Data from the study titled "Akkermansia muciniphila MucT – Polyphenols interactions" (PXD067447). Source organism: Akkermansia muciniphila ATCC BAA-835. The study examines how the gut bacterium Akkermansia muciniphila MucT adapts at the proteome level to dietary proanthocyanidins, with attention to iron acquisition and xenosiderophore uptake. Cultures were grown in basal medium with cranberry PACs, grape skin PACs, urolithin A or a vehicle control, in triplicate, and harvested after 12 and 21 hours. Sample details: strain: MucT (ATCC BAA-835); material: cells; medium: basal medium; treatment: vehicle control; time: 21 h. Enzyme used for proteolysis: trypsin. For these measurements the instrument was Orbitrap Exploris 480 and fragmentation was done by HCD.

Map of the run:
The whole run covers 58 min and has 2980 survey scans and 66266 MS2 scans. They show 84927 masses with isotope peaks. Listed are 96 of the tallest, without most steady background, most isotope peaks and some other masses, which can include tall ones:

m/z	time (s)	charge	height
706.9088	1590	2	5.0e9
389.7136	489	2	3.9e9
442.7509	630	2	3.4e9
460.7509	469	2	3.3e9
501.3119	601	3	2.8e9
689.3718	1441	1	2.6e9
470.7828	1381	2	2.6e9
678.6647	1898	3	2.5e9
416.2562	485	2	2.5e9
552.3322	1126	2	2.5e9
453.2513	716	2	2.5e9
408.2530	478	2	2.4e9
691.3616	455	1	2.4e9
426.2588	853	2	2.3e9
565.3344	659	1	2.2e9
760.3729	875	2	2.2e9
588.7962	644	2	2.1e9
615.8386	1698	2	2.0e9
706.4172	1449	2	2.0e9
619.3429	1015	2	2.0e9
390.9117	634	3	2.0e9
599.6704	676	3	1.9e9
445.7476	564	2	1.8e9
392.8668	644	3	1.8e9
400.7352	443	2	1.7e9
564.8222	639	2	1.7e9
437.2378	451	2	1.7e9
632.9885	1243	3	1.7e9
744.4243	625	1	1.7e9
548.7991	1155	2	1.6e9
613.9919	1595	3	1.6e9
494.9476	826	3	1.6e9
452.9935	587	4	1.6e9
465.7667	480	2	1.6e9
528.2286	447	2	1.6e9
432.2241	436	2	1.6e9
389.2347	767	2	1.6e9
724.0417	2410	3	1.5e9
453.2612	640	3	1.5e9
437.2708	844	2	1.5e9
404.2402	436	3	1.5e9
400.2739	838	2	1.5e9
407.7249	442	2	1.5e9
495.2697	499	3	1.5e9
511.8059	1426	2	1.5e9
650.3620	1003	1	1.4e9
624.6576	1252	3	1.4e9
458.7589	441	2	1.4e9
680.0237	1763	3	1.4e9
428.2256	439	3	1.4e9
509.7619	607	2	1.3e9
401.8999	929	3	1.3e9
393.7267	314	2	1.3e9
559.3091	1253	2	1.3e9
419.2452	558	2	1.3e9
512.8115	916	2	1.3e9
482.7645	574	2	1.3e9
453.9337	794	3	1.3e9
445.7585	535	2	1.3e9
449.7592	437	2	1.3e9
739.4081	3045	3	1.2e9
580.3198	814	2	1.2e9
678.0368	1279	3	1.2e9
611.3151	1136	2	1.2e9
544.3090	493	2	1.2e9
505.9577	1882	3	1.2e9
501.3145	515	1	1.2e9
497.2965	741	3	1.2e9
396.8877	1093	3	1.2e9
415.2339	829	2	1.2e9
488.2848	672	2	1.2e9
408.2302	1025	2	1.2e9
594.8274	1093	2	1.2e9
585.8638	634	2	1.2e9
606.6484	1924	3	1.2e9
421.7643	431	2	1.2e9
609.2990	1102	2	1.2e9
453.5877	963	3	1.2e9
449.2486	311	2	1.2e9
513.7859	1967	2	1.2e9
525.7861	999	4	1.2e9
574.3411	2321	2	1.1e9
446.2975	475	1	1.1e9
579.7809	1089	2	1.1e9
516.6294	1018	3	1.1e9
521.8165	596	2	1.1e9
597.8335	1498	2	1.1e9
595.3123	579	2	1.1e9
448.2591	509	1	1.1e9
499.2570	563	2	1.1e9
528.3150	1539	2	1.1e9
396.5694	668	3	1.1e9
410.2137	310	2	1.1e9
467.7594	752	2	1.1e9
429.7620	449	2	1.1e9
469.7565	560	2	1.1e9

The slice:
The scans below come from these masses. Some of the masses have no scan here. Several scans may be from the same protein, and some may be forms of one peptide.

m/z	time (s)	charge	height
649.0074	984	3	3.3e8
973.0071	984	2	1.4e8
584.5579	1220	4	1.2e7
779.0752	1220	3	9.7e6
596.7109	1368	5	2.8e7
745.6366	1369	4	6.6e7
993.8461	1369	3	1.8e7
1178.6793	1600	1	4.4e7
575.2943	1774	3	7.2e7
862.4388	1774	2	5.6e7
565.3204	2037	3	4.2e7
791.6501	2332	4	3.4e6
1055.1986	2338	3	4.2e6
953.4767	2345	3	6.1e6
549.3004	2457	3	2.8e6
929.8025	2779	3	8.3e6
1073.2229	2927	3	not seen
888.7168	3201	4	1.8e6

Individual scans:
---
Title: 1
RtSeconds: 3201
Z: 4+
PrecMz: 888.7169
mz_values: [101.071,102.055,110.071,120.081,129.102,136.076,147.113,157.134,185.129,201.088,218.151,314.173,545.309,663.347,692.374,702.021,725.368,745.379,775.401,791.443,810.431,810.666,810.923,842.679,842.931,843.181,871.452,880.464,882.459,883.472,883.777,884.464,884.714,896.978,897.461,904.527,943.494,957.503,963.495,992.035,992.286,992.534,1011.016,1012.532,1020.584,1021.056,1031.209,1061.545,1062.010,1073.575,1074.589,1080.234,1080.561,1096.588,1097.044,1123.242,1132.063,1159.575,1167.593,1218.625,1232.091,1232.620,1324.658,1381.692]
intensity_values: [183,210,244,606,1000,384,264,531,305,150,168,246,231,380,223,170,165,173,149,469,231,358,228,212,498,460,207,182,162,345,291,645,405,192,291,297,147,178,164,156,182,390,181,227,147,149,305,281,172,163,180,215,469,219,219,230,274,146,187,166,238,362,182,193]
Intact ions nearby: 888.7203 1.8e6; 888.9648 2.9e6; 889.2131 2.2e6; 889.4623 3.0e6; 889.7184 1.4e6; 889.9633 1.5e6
Ions assigned: 147.113 [y1 +K], 218.151 [y2 +A], 663.347 [y6], 791.443 [y7 +K], 904.527 [y8 +I], 545.309 [y10²⁺ +NA], 880.464 [y17²⁺], 882.459 [y25³⁺], 1031.209 [y29³⁺], 1080.234 [y30³⁺ +F], 1123.242 [y31³⁺ +E], 842.679 [y31⁴⁺], 185.129 [b2 +AI], 314.173 [b3 +E], 1132.063 [b21²⁺], 1167.593 [b22²⁺ +A], 1324.658 [b25²⁺ +ENA], 129.102 [y1-H2O], 157.134 [a2], 884.464 [parent-NH3⁴⁺], 102.055 [imm(E)], 120.081 [imm(F)], 842.931 [y31⁴⁺ 13C], 843.181 [y31⁴⁺ 13C2], 884.714 [parent-NH3⁴⁺ 13C], 1080.561 [y30³⁺ 13C]
Top candidate: AIEFGFNKEELAEARSNITAAAENAIKSWATAK
Confidence: 90%
Protein: Peptidase M16 domain protein (Amuc_0576, B2UPD6)

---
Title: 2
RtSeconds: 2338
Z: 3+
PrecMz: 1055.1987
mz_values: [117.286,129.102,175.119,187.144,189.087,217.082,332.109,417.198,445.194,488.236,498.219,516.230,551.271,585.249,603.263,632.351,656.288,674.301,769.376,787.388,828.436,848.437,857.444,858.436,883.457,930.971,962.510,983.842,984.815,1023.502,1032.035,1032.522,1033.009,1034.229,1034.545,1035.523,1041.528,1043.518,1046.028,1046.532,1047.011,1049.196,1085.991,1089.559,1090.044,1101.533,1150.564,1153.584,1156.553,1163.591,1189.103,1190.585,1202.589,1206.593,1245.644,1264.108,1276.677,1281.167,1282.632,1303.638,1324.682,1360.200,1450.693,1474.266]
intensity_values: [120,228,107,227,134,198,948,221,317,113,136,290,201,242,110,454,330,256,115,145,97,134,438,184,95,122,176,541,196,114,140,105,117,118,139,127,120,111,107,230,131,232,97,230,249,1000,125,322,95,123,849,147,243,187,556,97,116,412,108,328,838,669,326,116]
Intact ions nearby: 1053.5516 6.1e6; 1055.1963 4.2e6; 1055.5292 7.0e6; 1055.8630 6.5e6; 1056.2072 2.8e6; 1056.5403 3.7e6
Ions assigned: 175.119 [y1 +R], 632.351 [y5], 1101.533 [y9], 551.271 [y9²⁺], 1202.589 [y10 +T], 1303.638 [y11 +T], 1450.693 [y12 +F], 1046.028 [y18²⁺], 1089.559 [y19²⁺ +S], 1153.584 [y20²⁺ +Q], 1189.103 [y21²⁺ +A], 1245.644 [y22²⁺ +I], 1281.167 [y23²⁺ +A], 1324.682 [y24²⁺ +S], 1360.200 [y25²⁺ +A], 1474.266 [y27²⁺ +DL], 217.082 [b2 +SE], 332.109 [b3 +D], 445.194 [b4 +L], 516.230 [b5 +A], 603.263 [b6 +S], 674.301 [b7 +A], 787.388 [b8 +I], 858.436 [b9 +A], 857.444 [b17²⁺], 930.971 [b18²⁺ +F], 1032.035 [b20²⁺ +TT], 498.219 [b5-H2O], 585.249 [b6-H2O], 656.288 [b7-H2O], 769.376 [b8-H2O], 848.437 [b17-H2O²⁺], 1023.502 [b20-NH3²⁺], 189.087 [a2], 417.198 [a4], 488.236 [a5], 1049.196 [parent-H2O³⁺], 1046.532 [y18²⁺ 13C]
Top candidate: SEDLASAIAQSAARDKVFTTPQEDWAISR
Confidence: 99%
Protein: Peptidase M16 domain protein (Amuc_0576, B2UPD6)

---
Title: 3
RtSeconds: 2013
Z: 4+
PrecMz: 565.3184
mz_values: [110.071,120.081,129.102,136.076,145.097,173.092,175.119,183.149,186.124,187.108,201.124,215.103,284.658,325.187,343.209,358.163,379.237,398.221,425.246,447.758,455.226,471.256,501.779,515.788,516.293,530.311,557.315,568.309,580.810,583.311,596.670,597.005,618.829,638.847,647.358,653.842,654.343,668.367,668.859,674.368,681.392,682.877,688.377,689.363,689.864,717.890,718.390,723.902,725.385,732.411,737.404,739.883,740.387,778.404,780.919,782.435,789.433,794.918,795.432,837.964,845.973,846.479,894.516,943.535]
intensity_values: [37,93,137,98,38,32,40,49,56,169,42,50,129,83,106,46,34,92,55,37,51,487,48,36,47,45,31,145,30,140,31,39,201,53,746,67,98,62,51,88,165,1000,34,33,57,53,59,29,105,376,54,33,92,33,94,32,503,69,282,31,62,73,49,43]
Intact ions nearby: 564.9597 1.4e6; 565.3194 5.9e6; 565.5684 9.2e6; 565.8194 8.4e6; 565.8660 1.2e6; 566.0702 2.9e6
Ions assigned: 530.311 [y8²⁺], 647.358 [y10²⁺ +YA], 682.877 [y11²⁺ +A], 732.411 [y12²⁺ +V], 789.433 [y13²⁺ +N], 845.973 [y14²⁺ +L], 596.670 [y15³⁺ +P], 471.256 [b4], 568.309 [b5 +P], 284.658 [b5²⁺], 681.392 [b6 +L], 795.432 [b7 +N], 398.221 [b7²⁺], 447.758 [b8²⁺ +V], 129.102 [y1-H2O], 557.315 [y9-NH3²⁺], 638.847 [y10-NH3²⁺], 674.368 [y11-NH3²⁺], 723.902 [y12-NH3²⁺], 780.919 [y13-NH3²⁺], 778.404 [b7-NH3], 325.187 [internal PLN], 136.076 [imm(Y)], 597.005 [y15³⁺ 13C], 846.479 [y14²⁺ 13C]
Top candidate: NKDIPLNVAYAMLNRRLEK
Confidence: 90%
Protein: Peptidase M16 domain protein (Amuc_0576, B2UPD6)

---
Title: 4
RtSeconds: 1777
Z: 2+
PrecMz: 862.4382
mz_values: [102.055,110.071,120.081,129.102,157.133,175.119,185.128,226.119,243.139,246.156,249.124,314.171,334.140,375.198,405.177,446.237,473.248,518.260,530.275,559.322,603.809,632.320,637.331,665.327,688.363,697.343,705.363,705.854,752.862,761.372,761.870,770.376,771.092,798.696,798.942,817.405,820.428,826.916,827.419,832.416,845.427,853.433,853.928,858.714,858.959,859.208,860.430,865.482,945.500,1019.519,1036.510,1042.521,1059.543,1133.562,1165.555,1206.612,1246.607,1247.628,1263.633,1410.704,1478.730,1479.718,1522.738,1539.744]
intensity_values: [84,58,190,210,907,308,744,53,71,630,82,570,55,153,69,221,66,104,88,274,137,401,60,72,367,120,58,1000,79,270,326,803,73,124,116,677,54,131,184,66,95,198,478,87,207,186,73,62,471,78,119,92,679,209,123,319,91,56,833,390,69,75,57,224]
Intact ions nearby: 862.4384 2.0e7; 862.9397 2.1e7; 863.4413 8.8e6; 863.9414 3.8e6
Ions assigned: 175.119 [y1 +R], 246.156 [y2 +A], 375.198 [y3 +E], 446.237 [y4 +A], 559.322 [y5 +L], 688.363 [y6 +E], 817.405 [y7 +E], 945.500 [y8 +K], 1059.543 [y9 +N], 530.275 [y9²⁺], 1206.612 [y10 +F], 603.809 [y10²⁺], 1263.633 [y11 +G], 632.320 [y11²⁺], 1410.704 [y12 +F], 705.854 [y12²⁺], 1539.744 [y13 +E], 770.376 [y13²⁺], 826.916 [y14²⁺ +I], 185.128 [b2 +AI], 314.171 [b3 +E], 518.260 [b5 +FG], 665.327 [b6 +F], 1036.510 [b9 +NKE], 1165.555 [b10 +E], 1042.521 [y9-NH3], 1246.607 [y11-NH3], 697.343 [y12-NH3²⁺], 157.133 [a2], 637.331 [a6], 853.433 [parent-H2O²⁺], 853.928 [parent-NH3²⁺], 334.140 [internal EFG], 102.055 [imm(E)], 120.081 [imm(F)], 827.419 [y14²⁺ 13C]
Top candidate: AIEFGFNKEELAEAR
Confidence: 99%
Protein: Peptidase M16 domain protein (Amuc_0576, B2UPD6)

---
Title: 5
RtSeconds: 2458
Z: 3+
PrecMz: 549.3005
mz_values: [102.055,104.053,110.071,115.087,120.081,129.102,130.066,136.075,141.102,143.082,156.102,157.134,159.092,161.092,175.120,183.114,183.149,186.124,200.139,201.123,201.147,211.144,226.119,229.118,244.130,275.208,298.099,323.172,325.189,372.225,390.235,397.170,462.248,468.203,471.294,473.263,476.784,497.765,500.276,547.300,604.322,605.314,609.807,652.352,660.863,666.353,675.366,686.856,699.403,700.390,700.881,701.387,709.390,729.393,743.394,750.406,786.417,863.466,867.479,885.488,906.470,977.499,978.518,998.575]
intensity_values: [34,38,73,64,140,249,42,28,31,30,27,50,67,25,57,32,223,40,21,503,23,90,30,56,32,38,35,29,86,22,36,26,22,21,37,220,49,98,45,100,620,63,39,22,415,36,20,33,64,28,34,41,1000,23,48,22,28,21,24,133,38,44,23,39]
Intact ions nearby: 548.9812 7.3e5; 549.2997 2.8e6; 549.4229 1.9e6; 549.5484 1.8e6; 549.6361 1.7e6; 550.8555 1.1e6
Ions assigned: 175.120 [y1 +R], 462.248 [y7²⁺], 497.765 [y8²⁺ +A], 547.300 [y9²⁺ +V], 604.322 [y10²⁺ +N], 660.863 [y11²⁺ +L], 709.390 [y12²⁺ +P], 473.263 [y12³⁺], 229.118 [b2 +DI], 743.394 [y6-NH3], 906.470 [y7-NH3], 977.499 [y8-NH3], 652.352 [y11-NH3²⁺], 700.881 [y12-NH3²⁺], 201.123 [a2], 183.149 [internal IP-CO], 211.144 [internal IP], 325.189 [internal PLN], 104.053 [imm(M)], 136.075 [imm(Y)], 701.387 [y12-NH3²⁺ 13C]
Top candidate: DIPLNVAYAMLNRR
Confidence: 99%
Protein: Peptidase M16 domain protein (Amuc_0576, B2UPD6)

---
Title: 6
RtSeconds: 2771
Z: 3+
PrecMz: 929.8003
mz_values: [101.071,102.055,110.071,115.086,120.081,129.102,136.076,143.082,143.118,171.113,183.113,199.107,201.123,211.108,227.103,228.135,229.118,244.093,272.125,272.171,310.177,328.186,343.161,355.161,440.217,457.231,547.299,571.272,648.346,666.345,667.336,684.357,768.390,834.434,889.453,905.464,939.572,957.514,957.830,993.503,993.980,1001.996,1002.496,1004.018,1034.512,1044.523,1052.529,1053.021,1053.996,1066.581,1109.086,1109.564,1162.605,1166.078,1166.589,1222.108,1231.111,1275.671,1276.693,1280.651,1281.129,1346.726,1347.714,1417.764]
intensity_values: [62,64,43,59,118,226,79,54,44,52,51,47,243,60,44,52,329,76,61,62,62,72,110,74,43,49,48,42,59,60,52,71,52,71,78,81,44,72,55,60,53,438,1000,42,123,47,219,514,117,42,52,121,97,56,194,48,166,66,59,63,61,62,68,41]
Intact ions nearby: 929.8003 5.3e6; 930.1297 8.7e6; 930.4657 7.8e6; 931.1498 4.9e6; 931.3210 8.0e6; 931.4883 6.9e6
Ions assigned: 272.171 [y2 +PR], 547.299 [y5 +GAF], 648.346 [y6 +T], 834.434 [y7 +W], 905.464 [y8 +A], 1034.512 [y9 +E], 1162.605 [y10 +K], 1275.671 [y11 +L], 1346.726 [y12 +A], 1417.764 [y13 +A], 1001.996 [y18²⁺], 1052.529 [y19²⁺ +T], 1166.078 [y21²⁺ +NL], 229.118 [b2 +EV], 328.186 [b3 +V], 457.231 [b4 +E], 571.272 [b5 +N], 684.357 [b6 +L], 1222.108 [y22-NH3²⁺], 211.108 [b2-H2O], 310.177 [b3-H2O], 666.345 [b6-H2O], 667.336 [b6-NH3], 768.390 [b7-NH3], 993.503 [b9-H2O], 102.055 [a1], 201.123 [a2], 115.086 [internal AA-CO], 143.082 [internal AA], 171.113 [internal TP-CO], 199.107 [internal TP], 227.103 [internal PE], 228.135 [internal NL], 244.093 [internal EN], 343.161 [internal VEN], 355.161 [internal PEQ], 101.071 [imm(Q)], 120.081 [imm(F)], 1002.496 [y18²⁺ 13C], 1053.021 [y19²⁺ 13C]
Top candidate: EVVENLTPEQCQAALKEAWTGAFPR
Confidence: 99%
Protein: Peptidase M16 domain protein (Amuc_0576, B2UPD6)

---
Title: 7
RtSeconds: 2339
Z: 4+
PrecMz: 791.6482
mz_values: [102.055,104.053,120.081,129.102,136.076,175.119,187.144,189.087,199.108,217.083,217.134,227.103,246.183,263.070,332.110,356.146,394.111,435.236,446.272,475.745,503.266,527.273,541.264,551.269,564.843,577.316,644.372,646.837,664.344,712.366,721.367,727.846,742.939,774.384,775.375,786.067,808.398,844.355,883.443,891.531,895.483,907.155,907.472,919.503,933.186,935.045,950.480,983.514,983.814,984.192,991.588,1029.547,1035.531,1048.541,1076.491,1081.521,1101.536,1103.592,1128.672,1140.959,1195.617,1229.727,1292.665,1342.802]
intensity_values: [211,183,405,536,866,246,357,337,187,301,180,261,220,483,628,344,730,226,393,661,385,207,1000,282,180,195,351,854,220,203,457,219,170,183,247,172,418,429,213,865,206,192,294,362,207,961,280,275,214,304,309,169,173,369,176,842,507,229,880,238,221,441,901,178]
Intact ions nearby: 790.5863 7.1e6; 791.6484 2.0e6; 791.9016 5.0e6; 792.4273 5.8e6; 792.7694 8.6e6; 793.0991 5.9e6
The same neutral mass as scan 2, in a different charge state and at about the same time. The peaks in common include scan 2's b2, b3, y1, y9 and y9²⁺.
Ions assigned: 175.119 [y1 +R], 446.272 [y4 +AIS], 1101.536 [y9], 551.269 [y9²⁺], 883.443 [y24³⁺], 217.083 [b2 +SE], 332.110 [b3 +D], 189.087 [a2], 102.055 [imm(E)], 120.081 [imm(F)]
Top candidate: SEDLASAIAQSAARDKVFTTPQEDWAISR
Confidence: 90%
Protein: Peptidase M16 domain protein (Amuc_0576, B2UPD6)
Likely co-fragmented peptide: HRDKGDLGAMPFEQFADLVAR, charge 3, m/z 791.74; its peaks: 644.372 [y6], 919.503 [y8], 950.480 [b9], 1048.541 [y9], 1081.521 [b10], 1195.617 [y10], 1292.665 [y11]

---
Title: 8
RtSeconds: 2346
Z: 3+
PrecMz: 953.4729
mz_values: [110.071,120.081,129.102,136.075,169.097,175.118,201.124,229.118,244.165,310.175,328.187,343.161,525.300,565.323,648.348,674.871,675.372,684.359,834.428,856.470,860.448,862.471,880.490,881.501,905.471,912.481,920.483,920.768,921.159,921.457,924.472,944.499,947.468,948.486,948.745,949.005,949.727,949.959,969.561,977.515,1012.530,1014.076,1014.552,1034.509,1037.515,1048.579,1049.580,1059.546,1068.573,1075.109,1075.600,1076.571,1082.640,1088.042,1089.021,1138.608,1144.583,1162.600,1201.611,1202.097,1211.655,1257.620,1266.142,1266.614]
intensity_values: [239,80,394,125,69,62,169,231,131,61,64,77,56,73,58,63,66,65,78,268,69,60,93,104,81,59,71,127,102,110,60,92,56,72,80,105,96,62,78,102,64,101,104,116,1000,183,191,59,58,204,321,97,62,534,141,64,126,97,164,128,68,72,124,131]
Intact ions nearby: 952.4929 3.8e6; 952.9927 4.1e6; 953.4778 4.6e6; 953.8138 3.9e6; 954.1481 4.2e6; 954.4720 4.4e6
Compared with scan 6, the neutral mass is about 71.02 Da heavier. The peaks in common include scan 6's b2, b3, b6, y6, y7, y8, y9 and y10. Shifted by that mass, divided by the ion's charge: that scan's y18²⁺ to 1037.515, y19²⁺ to 1088.042, y21²⁺ to 1201.611.
Ions assigned: 175.118 [y1 +R], 648.348 [y6], 834.428 [y7 +W], 905.471 [y8 +A], 1034.509 [y9 +E], 1162.600 [y10 +K], 860.448 [y15²⁺], 924.472 [y16²⁺ +Q], 1037.515 [y18²⁺ +PE], 1088.042 [y19²⁺ +T], 1144.583 [y20²⁺ +L], 1201.611 [y21²⁺ +N], 1266.142 [y22²⁺ +E], 229.118 [b2 +EV], 328.187 [b3 +V], 684.359 [b6 +ENL], 1257.620 [y22-NH3²⁺], 310.175 [b3-H2O], 201.124 [a2], 947.468 [parent-H2O³⁺], 343.161 [internal VEN], 120.081 [imm(F)]
Top candidate: EVVENLTPEQC[Propionamide]QAALKEAWTGAFPR
Confidence: 70%
Protein: Peptidase M16 domain protein (Amuc_0576, B2UPD6), if the peptide is right

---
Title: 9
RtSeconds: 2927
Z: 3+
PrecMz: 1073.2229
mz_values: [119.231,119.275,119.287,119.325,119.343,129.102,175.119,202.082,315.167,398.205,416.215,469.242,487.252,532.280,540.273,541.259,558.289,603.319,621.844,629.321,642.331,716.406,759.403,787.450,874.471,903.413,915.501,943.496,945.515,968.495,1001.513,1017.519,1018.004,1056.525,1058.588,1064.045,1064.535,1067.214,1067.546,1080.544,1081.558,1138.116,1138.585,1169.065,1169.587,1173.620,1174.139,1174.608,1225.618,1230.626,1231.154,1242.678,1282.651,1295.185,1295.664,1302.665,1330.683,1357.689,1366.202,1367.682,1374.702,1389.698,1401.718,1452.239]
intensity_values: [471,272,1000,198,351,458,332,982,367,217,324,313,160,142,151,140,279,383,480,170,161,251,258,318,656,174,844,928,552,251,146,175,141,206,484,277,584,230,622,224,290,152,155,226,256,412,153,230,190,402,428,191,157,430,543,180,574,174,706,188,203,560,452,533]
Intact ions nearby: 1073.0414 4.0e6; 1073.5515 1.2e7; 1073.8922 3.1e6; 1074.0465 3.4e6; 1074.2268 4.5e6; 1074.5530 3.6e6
Ions assigned: 175.119 [y1 +R], 532.280 [y5], 603.319 [y6 +A], 716.406 [y7 +I], 787.450 [y8 +A], 874.471 [y9 +S], 945.515 [y10 +A], 1058.588 [y11 +L], 1173.620 [y12 +D], 1302.665 [y13 +E], 1389.698 [y14 +S], 759.403 [y15²⁺ +K], 1017.519 [y20²⁺], 1081.558 [y21²⁺ +K], 1138.116 [y22²⁺ +I], 1230.626 [y24²⁺ +NA], 1295.185 [y25²⁺ +E], 1330.683 [y26²⁺ +A], 1366.202 [y27²⁺ +A], 1401.718 [y28²⁺ +A], 1452.239 [y29²⁺ +T], 968.495 [y29³⁺], 202.082 [b2 +SN], 315.167 [b3 +I], 416.215 [b4 +T], 487.252 [b5 +A], 558.289 [b6 +A], 629.321 [b7 +A], 1056.525 [b11], 1080.544 [b21²⁺], 1357.689 [y27-NH3²⁺], 398.205 [b4-H2O], 469.242 [b5-H2O], 540.273 [b6-H2O], 541.259 [b6-NH3], 1067.214 [parent-H2O³⁺], 1067.546 [parent-NH3³⁺]
Top candidate: SNITAAAENAIKSWATAKSEDLASAIAQSAAR
Confidence: 99%
Protein: Peptidase M16 domain protein (Amuc_0576, B2UPD6)

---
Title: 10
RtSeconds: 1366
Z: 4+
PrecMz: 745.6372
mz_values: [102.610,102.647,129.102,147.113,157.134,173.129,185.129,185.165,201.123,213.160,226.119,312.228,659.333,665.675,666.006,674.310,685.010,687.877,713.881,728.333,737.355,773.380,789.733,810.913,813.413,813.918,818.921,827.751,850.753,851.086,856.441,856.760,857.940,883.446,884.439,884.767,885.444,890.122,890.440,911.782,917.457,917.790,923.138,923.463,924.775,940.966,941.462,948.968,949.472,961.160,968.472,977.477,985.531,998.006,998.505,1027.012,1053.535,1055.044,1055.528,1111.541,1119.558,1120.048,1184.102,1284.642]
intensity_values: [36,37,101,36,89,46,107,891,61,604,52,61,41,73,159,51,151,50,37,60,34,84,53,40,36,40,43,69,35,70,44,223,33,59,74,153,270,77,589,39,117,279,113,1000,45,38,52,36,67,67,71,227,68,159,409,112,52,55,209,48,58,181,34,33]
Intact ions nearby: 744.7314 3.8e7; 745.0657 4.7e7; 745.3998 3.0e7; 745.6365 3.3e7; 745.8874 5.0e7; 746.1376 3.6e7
Ions assigned: 147.113 [y1 +K], 1053.535 [y9], 813.413 [y14²⁺], 885.444 [y16²⁺ +GS], 949.472 [y17²⁺ +Q], 998.006 [y18²⁺ +P], 665.675 [y18³⁺], 1055.044 [y19²⁺ +N], 1119.558 [y20²⁺ +E], 890.122 [y24³⁺], 923.138 [y25³⁺ +V], 213.160 [b2 +VI], 312.228 [b3 +V], 985.531 [b9], 129.102 [y1-H2O], 201.123 [y2-NH3], 940.966 [y17-NH3²⁺], 185.165 [a2], 666.006 [y18³⁺ 13C], 813.918 [y14²⁺ 13C], 941.462 [y17-NH3²⁺ 13C]
Top candidate: VIVTSNKENPQGSAEIMKAYRESQTAK
Confidence: 90%
Protein: Peptidase M16 domain protein (Amuc_0576, B2UPD6)

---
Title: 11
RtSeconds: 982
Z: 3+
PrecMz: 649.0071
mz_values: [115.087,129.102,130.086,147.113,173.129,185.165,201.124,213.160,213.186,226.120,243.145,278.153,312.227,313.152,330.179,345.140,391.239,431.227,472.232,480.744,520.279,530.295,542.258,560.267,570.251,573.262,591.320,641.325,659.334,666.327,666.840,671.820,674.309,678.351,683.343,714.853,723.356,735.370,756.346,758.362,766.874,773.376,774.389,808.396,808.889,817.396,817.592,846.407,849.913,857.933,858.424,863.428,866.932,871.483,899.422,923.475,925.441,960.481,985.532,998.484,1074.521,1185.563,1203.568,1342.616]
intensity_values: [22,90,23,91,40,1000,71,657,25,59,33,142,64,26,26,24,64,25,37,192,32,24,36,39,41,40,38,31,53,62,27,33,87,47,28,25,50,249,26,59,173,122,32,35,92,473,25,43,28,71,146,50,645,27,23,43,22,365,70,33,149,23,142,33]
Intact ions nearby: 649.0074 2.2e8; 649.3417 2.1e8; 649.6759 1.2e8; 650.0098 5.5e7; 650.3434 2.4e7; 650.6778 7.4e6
Relative to scan 10, this peptide measures about 1034.52 Da lighter. Shared peaks include scan 10's b2, b3, b9 and y1. Shifted by that mass, divided by the ion's charge: that scan's y18²⁺ to 480.744 (y9²⁺ here).
Ions assigned: 147.113 [y1 +K], 278.153 [y2 +M], 391.239 [y3 +I], 520.279 [y4 +E], 591.320 [y5 +A], 678.351 [y6 +S], 735.370 [y7 +G], 863.428 [y8 +Q], 960.481 [y9 +P], 480.744 [y9²⁺], 1074.521 [y10 +N], 1203.568 [y11 +E], 666.327 [y12²⁺ +K], 723.356 [y13²⁺ +N], 766.874 [y14²⁺ +S], 817.396 [y15²⁺ +T], 866.932 [y16²⁺ +V], 923.475 [y17²⁺ +I], 213.160 [b2 +VI], 312.227 [b3 +V], 871.483 [b8], 985.532 [b9 +N], 129.102 [y1-H2O], 130.086 [y1-NH3], 846.407 [y8-NH3], 472.232 [y9-NH3²⁺], 1185.563 [y11-H2O], 758.362 [y14-NH3²⁺], 808.396 [y15-H2O²⁺], 808.889 [y15-NH3²⁺], 857.933 [y16-H2O²⁺], 858.424 [y16-NH3²⁺], 185.165 [a2], 173.129 [internal VT-CO], 201.124 [internal VT], 226.120 [internal PQ], 243.145 [internal NK], 330.179 [internal SNK], 345.140 [internal GSAE], 431.227 [internal TSNK], 570.251 [internal PQGSAE]
Top candidate: VIVTSNKENPQGSAEIMK
Confidence: 99%
Protein: Peptidase M16 domain protein (Amuc_0576, B2UPD6)

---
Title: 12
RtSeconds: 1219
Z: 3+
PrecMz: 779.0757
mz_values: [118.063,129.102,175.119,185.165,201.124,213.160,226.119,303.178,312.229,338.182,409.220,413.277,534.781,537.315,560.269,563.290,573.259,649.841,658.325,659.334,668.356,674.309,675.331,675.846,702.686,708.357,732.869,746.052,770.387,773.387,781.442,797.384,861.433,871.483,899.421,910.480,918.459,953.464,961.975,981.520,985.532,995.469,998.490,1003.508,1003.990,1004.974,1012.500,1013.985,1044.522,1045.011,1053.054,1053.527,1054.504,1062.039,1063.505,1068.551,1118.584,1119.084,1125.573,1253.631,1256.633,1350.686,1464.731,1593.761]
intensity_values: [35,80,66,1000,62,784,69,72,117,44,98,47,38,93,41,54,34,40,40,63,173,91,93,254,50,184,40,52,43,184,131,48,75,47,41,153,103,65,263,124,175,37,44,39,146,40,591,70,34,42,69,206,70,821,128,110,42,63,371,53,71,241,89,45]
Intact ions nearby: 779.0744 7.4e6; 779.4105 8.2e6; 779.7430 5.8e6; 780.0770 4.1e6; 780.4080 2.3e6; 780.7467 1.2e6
Compared with scan 11, this peptide measures about 390.21 Da heavier. Shared peaks include scan 11's b2, b3, b8 and b9. Shifted by that mass: scan 11's y1 to 537.315 (y4 here), y2 to 668.356 (y5 here), y3 to 781.442 (y6 here), y4 to 910.480 (y7 here), y5 to 981.520 (y8 here).
Ions assigned: 175.119 [y1 +R], 338.182 [y2 +Y], 409.220 [y3 +A], 537.315 [y4 +K], 668.356 [y5 +M], 781.442 [y6 +I], 910.480 [y7 +E], 981.520 [y8 +A], 1068.551 [y9 +S], 534.781 [y9²⁺], 1125.573 [y10 +G], 563.290 [y10²⁺], 1253.631 [y11 +Q], 1350.686 [y12 +P], 675.846 [y12²⁺], 1464.731 [y13 +N], 732.869 [y13²⁺], 1593.761 [y14 +E], 797.384 [y14²⁺], 861.433 [y15²⁺ +K], 918.459 [y16²⁺ +N], 961.975 [y17²⁺ +S], 1012.500 [y18²⁺ +T], 675.331 [y18³⁺], 1062.039 [y19²⁺ +V], 708.357 [y19³⁺], 1118.584 [y20²⁺ +I], 746.052 [y20³⁺], 213.160 [b2 +VI], 312.229 [b3 +V], 413.277 [b4 +T], 871.483 [b8], 985.532 [b9 +N], 953.464 [y17-NH3²⁺], 1003.990 [y18-NH3²⁺], 1053.527 [y19-NH3²⁺], 185.165 [a2], 201.124 [internal VT], 226.119 [internal PQ], 1119.084 [y20²⁺ 13C]
Top candidate: VIVTSNKENPQGSAEIMKAYR
Confidence: 99%
Protein: Peptidase M16 domain protein (Amuc_0576, B2UPD6)

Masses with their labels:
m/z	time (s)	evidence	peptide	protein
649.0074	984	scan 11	VIVTSNKENPQGSAEIMK	Peptidase M16 domain protein (B2UPD6)
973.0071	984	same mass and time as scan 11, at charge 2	VIVTSNKENPQGSAEIMK	Peptidase M16 domain protein (B2UPD6)
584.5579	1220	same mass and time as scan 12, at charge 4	VIVTSNKENPQGSAEIMKAYR	Peptidase M16 domain protein (B2UPD6)
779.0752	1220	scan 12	VIVTSNKENPQGSAEIMKAYR	Peptidase M16 domain protein (B2UPD6)
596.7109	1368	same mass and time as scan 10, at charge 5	VIVTSNKENPQGSAEIMKAYRESQTAK	Peptidase M16 domain protein (B2UPD6)
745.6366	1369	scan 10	VIVTSNKENPQGSAEIMKAYRESQTAK	Peptidase M16 domain protein (B2UPD6)
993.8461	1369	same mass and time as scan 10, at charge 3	VIVTSNKENPQGSAEIMKAYRESQTAK	Peptidase M16 domain protein (B2UPD6)
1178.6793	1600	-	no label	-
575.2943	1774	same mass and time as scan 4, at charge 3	AIEFGFNKEELAEAR	Peptidase M16 domain protein (B2UPD6)
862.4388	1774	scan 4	AIEFGFNKEELAEAR	Peptidase M16 domain protein (B2UPD6)
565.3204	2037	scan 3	NKDIPLNVAYAMLNRRLEK	Peptidase M16 domain protein (B2UPD6)
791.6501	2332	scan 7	SEDLASAIAQSAARDKVFTTPQEDWAISR	Peptidase M16 domain protein (B2UPD6)
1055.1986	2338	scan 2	SEDLASAIAQSAARDKVFTTPQEDWAISR	Peptidase M16 domain protein (B2UPD6)
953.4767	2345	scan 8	EVVENLTPEQC[Propionamide]QAALKEAWTGAFPR (uncertain)	Peptidase M16 domain protein (B2UPD6), if the peptide is right
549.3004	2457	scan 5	DIPLNVAYAMLNRR	Peptidase M16 domain protein (B2UPD6)
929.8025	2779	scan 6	EVVENLTPEQCQAALKEAWTGAFPR	Peptidase M16 domain protein (B2UPD6)
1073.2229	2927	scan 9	SNITAAAENAIKSWATAKSEDLASAIAQSAAR	Peptidase M16 domain protein (B2UPD6)
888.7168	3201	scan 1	AIEFGFNKEELAEARSNITAAAENAIKSWATAK	Peptidase M16 domain protein (B2UPD6)

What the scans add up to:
- Scans 1, 2, 3, 4, 5, 6, 7, 9, 10, 11 and 12: 10 peptides of Peptidase M16 domain protein (Amuc_0576, B2UPD6). These scans cover residues 282-300 and 351-464 of its 1442 residues. Scan 8 may belong here too.